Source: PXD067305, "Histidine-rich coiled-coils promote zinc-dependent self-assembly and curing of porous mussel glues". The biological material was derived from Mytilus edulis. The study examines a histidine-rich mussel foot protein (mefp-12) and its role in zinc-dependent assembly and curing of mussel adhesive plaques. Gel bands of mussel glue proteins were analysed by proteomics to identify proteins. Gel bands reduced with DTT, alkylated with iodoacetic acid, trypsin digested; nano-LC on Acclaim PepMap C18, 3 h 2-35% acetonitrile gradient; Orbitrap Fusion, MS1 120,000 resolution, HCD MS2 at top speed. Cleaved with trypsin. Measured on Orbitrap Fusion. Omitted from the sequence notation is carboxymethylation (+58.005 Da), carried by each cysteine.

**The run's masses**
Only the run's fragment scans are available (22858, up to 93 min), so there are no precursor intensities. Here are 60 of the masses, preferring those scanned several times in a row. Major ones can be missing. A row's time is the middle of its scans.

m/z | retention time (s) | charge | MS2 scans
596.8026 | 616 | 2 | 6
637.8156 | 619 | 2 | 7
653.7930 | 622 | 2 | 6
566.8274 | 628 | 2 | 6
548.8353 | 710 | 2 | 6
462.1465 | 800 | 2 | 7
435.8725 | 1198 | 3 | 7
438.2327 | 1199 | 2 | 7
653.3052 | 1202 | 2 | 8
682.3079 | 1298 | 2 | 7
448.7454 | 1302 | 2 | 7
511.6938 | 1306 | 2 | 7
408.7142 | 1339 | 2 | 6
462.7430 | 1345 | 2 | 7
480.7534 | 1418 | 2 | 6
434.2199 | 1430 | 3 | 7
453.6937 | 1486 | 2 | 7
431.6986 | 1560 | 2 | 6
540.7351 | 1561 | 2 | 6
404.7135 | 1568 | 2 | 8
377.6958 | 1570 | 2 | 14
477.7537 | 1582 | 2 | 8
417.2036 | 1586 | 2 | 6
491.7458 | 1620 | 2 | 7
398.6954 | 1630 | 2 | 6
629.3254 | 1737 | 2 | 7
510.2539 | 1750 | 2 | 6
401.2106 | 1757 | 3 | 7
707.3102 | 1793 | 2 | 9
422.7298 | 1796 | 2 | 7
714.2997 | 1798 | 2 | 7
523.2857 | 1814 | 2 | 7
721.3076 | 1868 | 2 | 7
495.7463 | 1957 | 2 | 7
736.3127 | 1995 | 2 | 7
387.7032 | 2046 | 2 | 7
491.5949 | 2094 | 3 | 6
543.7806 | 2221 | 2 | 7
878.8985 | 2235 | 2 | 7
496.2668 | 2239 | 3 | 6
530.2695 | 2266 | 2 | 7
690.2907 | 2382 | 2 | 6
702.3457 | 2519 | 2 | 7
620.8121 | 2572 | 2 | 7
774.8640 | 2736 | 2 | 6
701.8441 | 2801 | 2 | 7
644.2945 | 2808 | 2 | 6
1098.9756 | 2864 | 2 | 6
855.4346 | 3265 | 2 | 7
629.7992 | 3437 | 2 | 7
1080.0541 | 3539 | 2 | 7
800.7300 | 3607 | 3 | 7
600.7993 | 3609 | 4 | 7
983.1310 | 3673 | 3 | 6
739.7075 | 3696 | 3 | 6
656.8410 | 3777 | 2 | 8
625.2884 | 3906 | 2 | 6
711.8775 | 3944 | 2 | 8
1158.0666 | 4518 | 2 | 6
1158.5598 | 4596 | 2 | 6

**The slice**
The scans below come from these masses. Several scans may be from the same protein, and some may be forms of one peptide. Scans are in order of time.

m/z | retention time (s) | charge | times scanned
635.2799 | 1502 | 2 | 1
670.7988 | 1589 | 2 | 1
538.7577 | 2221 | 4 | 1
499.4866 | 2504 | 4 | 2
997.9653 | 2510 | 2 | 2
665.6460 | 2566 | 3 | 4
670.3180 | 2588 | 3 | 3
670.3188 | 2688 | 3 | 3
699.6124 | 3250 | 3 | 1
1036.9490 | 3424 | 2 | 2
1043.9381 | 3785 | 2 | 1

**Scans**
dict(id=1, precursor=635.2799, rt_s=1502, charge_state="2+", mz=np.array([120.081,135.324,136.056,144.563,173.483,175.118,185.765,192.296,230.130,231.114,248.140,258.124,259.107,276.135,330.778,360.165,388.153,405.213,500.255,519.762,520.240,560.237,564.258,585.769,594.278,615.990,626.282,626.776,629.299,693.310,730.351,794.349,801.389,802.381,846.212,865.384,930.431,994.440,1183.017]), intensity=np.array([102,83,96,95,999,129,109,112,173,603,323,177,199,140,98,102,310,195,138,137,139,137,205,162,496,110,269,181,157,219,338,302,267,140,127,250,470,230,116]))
Assignments: 120.081 immonium F, 175.118 y1, 248.140 a2, 258.124 b2-H2O, 259.107 b2-NH3, 276.135 b2, 388.153 b3-NH3, 560.237 b5-NH3, 564.258 y4, 626.282 precursor-H2O++, 626.776 precursor-NH3++, 629.299 y5-CH4SO, 693.310 y5, 730.351 y6-CH4SO, 794.349 y6, 801.389 y7-CH4SO, 865.384 y7, 930.431 y8-CH4SO, 994.440 y8
Interpretation: QFEATEQNM[Oxidation]R, probability 0.99

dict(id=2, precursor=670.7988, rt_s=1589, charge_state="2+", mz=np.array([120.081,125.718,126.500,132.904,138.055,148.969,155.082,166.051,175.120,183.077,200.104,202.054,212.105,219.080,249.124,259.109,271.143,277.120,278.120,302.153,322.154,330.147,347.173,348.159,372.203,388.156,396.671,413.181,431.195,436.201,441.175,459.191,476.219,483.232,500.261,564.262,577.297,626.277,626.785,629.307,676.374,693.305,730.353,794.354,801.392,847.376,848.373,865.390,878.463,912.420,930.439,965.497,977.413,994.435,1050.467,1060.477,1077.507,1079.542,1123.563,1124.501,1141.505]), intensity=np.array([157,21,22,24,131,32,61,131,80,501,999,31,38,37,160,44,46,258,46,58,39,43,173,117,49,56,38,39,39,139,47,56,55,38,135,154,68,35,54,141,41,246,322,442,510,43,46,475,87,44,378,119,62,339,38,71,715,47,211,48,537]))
Compared with scan 1, this peptide measures about 71.04 Da heavier. Recurring here: that scan's y1, y4, y5, y6, y7 and y8. Moved by the same mass: scan 1's b2 to 347.173 (b3 here).
Assignments: 120.081 immonium F, 175.120 y1, 183.077 b2-NH3, 200.104 b2, 249.124 int(FE-CO), 259.109 int(FE-H2O), 277.120 int(FE), 322.154 y2, 330.147 b3-NH3, 347.173 b3, 348.159 int(FEA), 372.203 y3-CH4SO, 436.201 y3, 459.191 b4-NH3, 476.219 b4, 500.261 y4-CH4SO, 564.262 y4, 626.277 y10-H2O++, 629.307 y5-CH4SO, 693.305 y5, 730.353 y6-CH4SO, 794.354 y6, 801.392 y7-CH4SO, 847.376 y7-H2O, 848.373 y7-NH3, 865.390 y7, 930.439 y8-CH4SO, 977.413 y8-NH3, 994.435 y8, 1077.507 y9-CH4SO, 1141.505 y9
Interpretation: AQFEATEQNM[Oxidation]R, probability 0.99

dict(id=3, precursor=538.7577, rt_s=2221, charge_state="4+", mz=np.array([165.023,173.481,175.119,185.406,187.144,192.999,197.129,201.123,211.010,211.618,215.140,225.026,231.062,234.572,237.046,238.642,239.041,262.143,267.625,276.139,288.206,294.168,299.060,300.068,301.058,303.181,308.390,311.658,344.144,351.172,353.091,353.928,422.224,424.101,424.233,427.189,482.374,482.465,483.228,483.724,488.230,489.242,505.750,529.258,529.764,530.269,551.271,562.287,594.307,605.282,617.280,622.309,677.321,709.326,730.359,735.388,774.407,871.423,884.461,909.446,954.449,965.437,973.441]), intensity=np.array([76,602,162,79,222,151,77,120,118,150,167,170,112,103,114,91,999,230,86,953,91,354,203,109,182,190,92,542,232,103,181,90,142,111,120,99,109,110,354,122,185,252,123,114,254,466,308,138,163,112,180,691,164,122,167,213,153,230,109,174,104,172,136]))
Assignments: 211.618 b3++, 267.625 b4-NH3++, 276.139 b4++, 294.168 b2, 311.658 b5++, 344.144 int(LN[Deamidated]D), 351.172 y3, 422.224 b3, 424.233 y4-CH4SO, 483.228 b8++, 488.230 y4, 551.271 b4, 605.282 b5-NH3, 617.280 y5, 622.309 b5, 677.321 y12-CH4SO++, 709.326 y12++, 730.359 y6, 735.388 b6, 909.446 y8-CH4SO, 973.441 y8
Interpretation: RHQEALN[Deamidated]DLTDQLEHM[Oxidation]GK, probability 0.90

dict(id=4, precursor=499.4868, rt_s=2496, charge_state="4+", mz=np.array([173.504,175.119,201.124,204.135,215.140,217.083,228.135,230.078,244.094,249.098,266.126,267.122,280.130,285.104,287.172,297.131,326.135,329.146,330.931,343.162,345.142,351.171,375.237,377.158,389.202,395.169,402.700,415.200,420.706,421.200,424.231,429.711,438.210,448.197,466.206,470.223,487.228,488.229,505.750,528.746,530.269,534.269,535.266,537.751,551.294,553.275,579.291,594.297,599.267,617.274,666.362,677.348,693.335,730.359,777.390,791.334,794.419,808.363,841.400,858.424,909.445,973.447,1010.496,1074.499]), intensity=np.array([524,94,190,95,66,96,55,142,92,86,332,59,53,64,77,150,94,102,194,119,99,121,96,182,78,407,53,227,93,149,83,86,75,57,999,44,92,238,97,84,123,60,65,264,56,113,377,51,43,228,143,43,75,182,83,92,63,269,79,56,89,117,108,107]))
Against scan 3, the neutral mass is about 157.08 Da lighter. Recurring here: scan 3's y3, y4, y5, y6 and y8.
Assignments: 204.135 y2, 215.140 int(LT), 217.083 int(TD), 228.135 int(LN), 230.078 int(ND), 244.094 int(DQ), 249.098 b2-NH3, 266.126 b2, 285.104 int(HM[Oxidation]), 287.172 y3-CH4SO, 329.146 int(QEA), 343.162 int(LND), 345.142 int(TDQ), 351.171 y3, 377.158 b3-H2O, 395.169 b3, 420.706 y7-H2O++, 421.200 y7-NH3++, 424.231 y4-CH4SO, 429.711 y7++, 438.210 a4, 448.197 b4-H2O, 466.206 b4, 470.223 y4-H2O, 487.228 y8++, 488.229 y4, 505.750 y9-CH4SO++, 528.746 y9-H2O++, 537.751 y9++, 551.294 a5, 553.275 y5-CH4SO, 579.291 b5, 594.297 y10++, 599.267 y5-H2O, 617.274 y5, 666.362 y6-CH4SO, 693.335 b6, 730.359 y6, 791.334 b7-NH3, 794.419 y7-CH4SO, 808.363 b7, 858.424 y7, 909.445 y8-CH4SO, 973.447 y8, 1010.496 y9-CH4SO, 1074.499 y9
Interpretation: HQEALNDLTDQLEHM[Oxidation]GK, probability 0.99

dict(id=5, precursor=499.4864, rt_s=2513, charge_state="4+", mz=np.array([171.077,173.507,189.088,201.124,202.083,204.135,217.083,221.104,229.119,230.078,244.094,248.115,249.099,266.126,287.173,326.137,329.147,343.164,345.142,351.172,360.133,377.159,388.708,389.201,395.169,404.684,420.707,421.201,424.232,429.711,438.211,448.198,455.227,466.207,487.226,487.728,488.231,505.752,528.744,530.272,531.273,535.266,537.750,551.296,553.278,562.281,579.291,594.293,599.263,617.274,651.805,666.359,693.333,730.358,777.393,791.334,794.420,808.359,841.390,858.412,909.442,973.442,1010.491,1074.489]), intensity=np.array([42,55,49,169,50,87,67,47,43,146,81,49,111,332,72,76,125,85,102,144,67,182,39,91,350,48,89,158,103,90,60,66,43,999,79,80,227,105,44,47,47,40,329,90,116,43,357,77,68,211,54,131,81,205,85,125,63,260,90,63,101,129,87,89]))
Same precursor as scan 4 and at about the same time. Recurring here: that scan's y6, y7, y7++, y8, y8++, y9, y9++ and y10++.
Assignments: 189.088 int(TD-CO), 201.124 int(DL-CO), 202.083 int(ND-CO), 204.135 y2, 217.083 int(TD), 229.119 int(DL), 230.078 int(ND), 244.094 int(DQ), 248.115 b2-H2O, 249.099 b2-NH3, 266.126 b2, 287.173 y3-CH4SO, 329.147 int(QEA), 343.164 int(LND), 345.142 int(TDQ), 351.172 y3, 377.159 b3-H2O, 395.169 b3, 404.684 b7++, 420.707 y7-H2O++, 421.201 y7-NH3++, 424.232 y4-CH4SO, 429.711 y7++, 438.211 a4, 448.198 b4-H2O, 455.227 y8-CH4SO++, 466.207 b4, 487.226 y8++, 487.728 y8++ isotope, 488.231 y4, 505.752 y9-CH4SO++, 528.744 y9-H2O++, 537.750 y9++, 551.296 a5, 553.278 y5-CH4SO, 579.291 b5, 594.293 y10++, 599.263 y5-H2O, 617.274 y5, 651.805 y11++, 666.359 y6-CH4SO, 693.333 b6, 730.358 y6, 791.334 b7-NH3, 794.420 y7-CH4SO, 808.359 b7, 841.390 y7-NH3, 858.412 y7, 909.442 y8-CH4SO, 973.442 y8, 1010.491 y9-CH4SO, 1074.489 y9
Interpretation: HQEALNDLTDQLEHM[Oxidation]GK, probability 0.99

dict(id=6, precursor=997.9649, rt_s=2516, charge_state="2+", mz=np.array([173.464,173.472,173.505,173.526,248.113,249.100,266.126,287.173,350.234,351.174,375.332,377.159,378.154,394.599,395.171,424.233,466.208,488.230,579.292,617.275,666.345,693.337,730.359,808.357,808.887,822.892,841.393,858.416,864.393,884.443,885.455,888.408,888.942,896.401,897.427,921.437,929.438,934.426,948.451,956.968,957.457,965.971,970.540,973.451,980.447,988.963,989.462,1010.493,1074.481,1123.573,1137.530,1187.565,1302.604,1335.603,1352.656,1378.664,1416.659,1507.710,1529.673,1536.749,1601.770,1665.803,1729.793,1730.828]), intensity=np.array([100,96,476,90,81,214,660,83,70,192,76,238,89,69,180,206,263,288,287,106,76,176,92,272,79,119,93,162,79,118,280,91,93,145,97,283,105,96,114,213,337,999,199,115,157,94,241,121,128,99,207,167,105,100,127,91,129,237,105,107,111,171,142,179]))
Same neutral mass as scan 5, in a different charge state and at about the same time. The peaks in common include that scan's b7, y3, y4, y5, y6, y7, y8 and y9.
Assignments: 248.113 b2-H2O, 249.100 b2-NH3, 266.126 b2, 287.173 y3-CH4SO, 351.174 y3, 377.159 b3-H2O, 395.171 b3, 424.233 y4-CH4SO, 466.208 b4, 488.230 y4, 579.292 b5, 617.275 y5, 693.337 b6, 730.359 y6, 808.357 b7, 822.892 b14++, 841.393 y7-NH3, 858.416 y7, 896.401 b15++, 921.437 b8, 929.438 y16++, 965.971 precursor-CH4SO++, 973.451 y8, 988.963 precursor-H2O++, 989.462 precursor-NH3++, 1010.493 y9-CH4SO, 1074.481 y9, 1123.573 y10-CH4SO, 1137.530 b10, 1187.565 y10, 1302.604 y11, 1352.656 y12-CH4SO, 1378.664 b12, 1416.659 y12, 1507.710 b13, 1729.793 y15
Interpretation: HQEALNDLTDQLEHM[Oxidation]GK, probability 0.99

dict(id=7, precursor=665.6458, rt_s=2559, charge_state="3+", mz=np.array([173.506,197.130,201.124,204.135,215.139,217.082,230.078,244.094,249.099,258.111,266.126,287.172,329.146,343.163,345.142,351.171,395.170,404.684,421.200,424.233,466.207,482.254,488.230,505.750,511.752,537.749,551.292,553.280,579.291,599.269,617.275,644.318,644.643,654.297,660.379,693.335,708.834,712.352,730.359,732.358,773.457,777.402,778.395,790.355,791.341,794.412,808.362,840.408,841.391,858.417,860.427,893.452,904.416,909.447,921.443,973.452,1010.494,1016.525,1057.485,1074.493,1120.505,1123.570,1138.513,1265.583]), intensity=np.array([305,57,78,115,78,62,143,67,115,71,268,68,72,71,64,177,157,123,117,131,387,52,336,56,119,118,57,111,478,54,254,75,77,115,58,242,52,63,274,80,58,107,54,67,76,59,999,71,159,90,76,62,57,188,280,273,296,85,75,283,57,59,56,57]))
The same neutral mass as scan 6, in a different charge state. The peaks in common include that scan's b8, y3, y4, y5, y6, y7, y8 and y9.
Assignments: 197.130 int(LT-H2O), 204.135 y2, 215.139 int(LT), 217.082 int(TD), 230.078 int(ND), 244.094 int(DQ), 249.099 b2-NH3, 258.111 int(QE), 266.126 b2, 287.172 y3-CH4SO, 329.146 int(QEA), 343.163 int(LND), 345.142 int(TDQ), 351.171 y3, 395.170 b3, 404.684 b7++, 421.200 y7-NH3++, 424.233 y4-CH4SO, 466.207 b4, 488.230 y4, 505.750 y9-CH4SO++, 511.752 b9++, 537.749 y9++, 551.292 a5, 553.280 y5-CH4SO, 579.291 b5, 599.269 y5-H2O, 617.275 y5, 644.318 precursor-CH4SO+++, 693.335 b6, 708.834 y12++, 712.352 y6-H2O, 730.359 y6, 790.355 b7-H2O, 791.341 b7-NH3, 808.362 b7, 840.408 y7-H2O, 841.391 y7-NH3, 858.417 y7, 893.452 a8, 904.416 b8-NH3, 909.447 y8-CH4SO, 921.443 b8, 973.452 y8, 1010.494 y9-CH4SO, 1074.493 y9, 1120.505 b10-NH3, 1265.583 b11
Interpretation: HQEALNDLTDQLEHM[Oxidation]GK, probability 0.99

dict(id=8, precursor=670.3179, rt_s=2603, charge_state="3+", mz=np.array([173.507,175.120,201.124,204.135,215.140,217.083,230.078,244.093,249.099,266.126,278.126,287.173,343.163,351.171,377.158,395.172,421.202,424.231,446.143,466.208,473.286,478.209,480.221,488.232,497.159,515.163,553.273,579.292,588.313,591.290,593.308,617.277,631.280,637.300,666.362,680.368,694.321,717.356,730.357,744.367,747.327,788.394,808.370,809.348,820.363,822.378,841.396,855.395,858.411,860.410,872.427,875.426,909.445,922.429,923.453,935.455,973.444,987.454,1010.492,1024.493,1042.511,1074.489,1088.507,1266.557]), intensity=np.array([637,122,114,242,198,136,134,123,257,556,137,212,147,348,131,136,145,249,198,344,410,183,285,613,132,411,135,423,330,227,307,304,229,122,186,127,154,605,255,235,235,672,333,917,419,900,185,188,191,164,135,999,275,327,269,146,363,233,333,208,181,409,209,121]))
Compared with scan 4, this peptide measures about 14.01 Da heavier. The peaks in common include scan 4's y2, y3, y4, y5, y6, y7, y8 and y9. Moved by the same mass: that scan's b7 to 822.378.
Assignments: 204.135 y2, 249.099 b2-NH3, 266.126 b2, 287.173 y3-CH4SO, 351.171 y3, 377.158 b3-H2O, 395.172 b3, 421.202 y7-NH3++, 424.231 y4-CH4SO, 466.208 b4, 488.232 y4, 553.273 y5-CH4SO, 579.292 b5, 617.277 y5, 666.362 y6-CH4SO, 730.357 y6, 822.378 b7, 841.396 y7-NH3, 858.411 y7, 872.427 y15++, 909.445 y8-CH4SO, 935.455 b8, 973.444 y8, 1010.492 y9-CH4SO, 1074.489 y9
Interpretation: HQEALND[Methyl]LTDQLEHM[Oxidation]GK, probability 0.70; HQE[Methyl]ALNDLTDQLEHM[Oxidation]GK, probability 0.05; something else, probability 0.25
The doubt is over which residue is modified.

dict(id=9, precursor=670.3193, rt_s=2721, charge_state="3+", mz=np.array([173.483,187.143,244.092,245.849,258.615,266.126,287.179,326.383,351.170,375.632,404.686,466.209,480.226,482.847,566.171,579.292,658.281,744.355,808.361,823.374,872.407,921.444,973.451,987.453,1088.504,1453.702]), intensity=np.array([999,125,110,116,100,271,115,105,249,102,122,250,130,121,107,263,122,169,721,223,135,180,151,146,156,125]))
Assignments: no ion series assigned
Interpretation: unknown

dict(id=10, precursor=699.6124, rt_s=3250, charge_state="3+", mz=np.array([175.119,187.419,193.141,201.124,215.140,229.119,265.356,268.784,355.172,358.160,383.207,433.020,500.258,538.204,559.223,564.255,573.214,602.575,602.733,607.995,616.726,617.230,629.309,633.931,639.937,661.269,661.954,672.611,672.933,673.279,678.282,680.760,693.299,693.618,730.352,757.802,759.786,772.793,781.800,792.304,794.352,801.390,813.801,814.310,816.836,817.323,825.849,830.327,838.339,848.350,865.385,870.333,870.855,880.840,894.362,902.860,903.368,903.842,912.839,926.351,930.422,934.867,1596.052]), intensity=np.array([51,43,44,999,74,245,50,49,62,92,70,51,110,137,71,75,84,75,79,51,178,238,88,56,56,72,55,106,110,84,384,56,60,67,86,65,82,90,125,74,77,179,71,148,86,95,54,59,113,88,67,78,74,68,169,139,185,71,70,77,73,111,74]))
Relative to scan 2, this peptide measures about 756.23 Da heavier. Recurring here: that scan's y1, y4, y5, y6 and y7.
Assignments: 175.119 y1, 201.124 a2, 229.119 b2, 358.160 b3, 500.258 y4-CH4SO, 564.255 y4, 661.269 y16+++, 678.282 precursor-CH4SO+++, 680.760 y11-H2O++, 693.299 y5, 693.618 precursor-H2O+++, 730.352 y6-CH4SO, 781.800 y13-CH4SO++, 794.352 y6, 801.390 y7-CH4SO, 813.801 y13++, 838.339 y14-CH4SO++, 848.350 y7-NH3, 865.385 y7, 870.333 y14++, 902.860 y15-CH4SO++, 903.368 y15-CH4SO++ isotope, 926.351 y15-NH3++, 934.867 y15++
Interpretation: DLELSCAQFEATEQNM[Oxidation]R plus a calcium ion in place of two protons (+37.947 Da), site not determined, probability 0.90

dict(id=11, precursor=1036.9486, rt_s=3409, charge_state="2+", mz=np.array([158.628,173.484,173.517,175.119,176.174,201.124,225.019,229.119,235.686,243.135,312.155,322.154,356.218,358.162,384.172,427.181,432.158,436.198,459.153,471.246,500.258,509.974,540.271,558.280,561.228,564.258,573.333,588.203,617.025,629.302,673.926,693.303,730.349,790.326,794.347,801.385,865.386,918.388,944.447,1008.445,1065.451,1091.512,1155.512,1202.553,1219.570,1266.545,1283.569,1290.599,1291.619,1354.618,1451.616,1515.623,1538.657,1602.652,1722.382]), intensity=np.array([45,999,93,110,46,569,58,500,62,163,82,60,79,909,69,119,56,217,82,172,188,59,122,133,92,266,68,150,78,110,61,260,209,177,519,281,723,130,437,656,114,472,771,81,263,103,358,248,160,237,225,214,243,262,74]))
Against scan 10, the neutral mass is about 23.93 Da lighter. Recurring here: that scan's b2, b3, y1, y4, y5, y6 and y7.
Assignments: 175.119 y1, 201.124 a2, 229.119 b2, 243.135 int(LE), 322.154 y2, 356.218 int(LEL), 358.162 b3, 436.198 y3, 471.246 b4, 500.258 y4-CH4SO, 540.271 b5-H2O, 558.280 b5, 564.258 y4, 629.302 y5-CH4SO, 693.303 y5, 730.349 y6-CH4SO, 790.326 b7, 794.347 y6, 801.385 y7-CH4SO, 865.386 y7, 918.388 b8, 944.447 y8-CH4SO, 1008.445 y8, 1065.451 b9, 1091.512 y9-CH4SO, 1155.512 y9, 1219.570 y10-CH4SO, 1266.545 y10-NH3, 1283.569 y10, 1354.618 y11, 1451.616 y12-CH4SO, 1515.623 y12, 1538.657 y13-CH4SO, 1602.652 y13
Interpretation: DLELSCAQFE[Methyl]ATEQNM[Oxidation]R, probability 0.90

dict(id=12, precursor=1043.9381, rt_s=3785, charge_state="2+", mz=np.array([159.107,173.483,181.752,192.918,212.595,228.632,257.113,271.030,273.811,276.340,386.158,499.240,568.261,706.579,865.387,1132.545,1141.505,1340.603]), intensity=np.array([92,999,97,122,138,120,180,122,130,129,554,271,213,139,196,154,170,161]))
Assignments: 257.113 b2, 386.158 b3, 499.240 b4, 568.261 b5-H2O, 865.387 y7, 1141.505 y9, 1340.603 y11
Interpretation: [Formyl]-DLELSCAQFEATEQNM[Oxidation]R, probability 0.40; something else, probability 0.60

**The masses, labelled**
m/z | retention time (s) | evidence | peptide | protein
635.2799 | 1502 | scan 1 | QFEATEQNM[Oxidation]R | Paramyosin (A0A8S3RM96)
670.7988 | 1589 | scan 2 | AQFEATEQNM[Oxidation]R | Paramyosin (A0A8S3RM96)
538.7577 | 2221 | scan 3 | RHQEALN[Deamidated]DLTDQLEHM[Oxidation]GK | Paramyosin (A0A8S3RM96)
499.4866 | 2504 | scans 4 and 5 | HQEALNDLTDQLEHM[Oxidation]GK | Paramyosin (A0A8S3RM96)
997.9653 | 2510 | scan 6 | HQEALNDLTDQLEHM[Oxidation]GK | Paramyosin (A0A8S3RM96)
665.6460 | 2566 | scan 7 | HQEALNDLTDQLEHM[Oxidation]GK | Paramyosin (A0A8S3RM96)
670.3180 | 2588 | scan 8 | HQEALND[Methyl]LTDQLEHM[Oxidation]GK (uncertain) | Paramyosin (A0A8S3RM96), if the peptide is right
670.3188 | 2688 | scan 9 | no label | -
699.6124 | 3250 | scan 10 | DLELSCAQFEATEQNM[Oxidation]R with a calcium ion in place of two protons (+37.947 Da) (unlocalised) | Paramyosin (A0A8S3RM96)
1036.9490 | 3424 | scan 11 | DLELSCAQFE[Methyl]ATEQNM[Oxidation]R | Paramyosin (A0A8S3RM96)
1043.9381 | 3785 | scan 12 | [Formyl]-DLELSCAQFEATEQNM[Oxidation]R (only a guess) | Paramyosin (A0A8S3RM96), if the peptide is right

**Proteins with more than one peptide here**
- Scans 1, 2, 3, 4, 5, 6, 7, 10 and 11: 5 peptides of Paramyosin (MEDL_24660, A0A8S3RM96). These scans cover residues 103-119 and 121-138 of its 869 residues. Scans 8 and 12 may belong here too.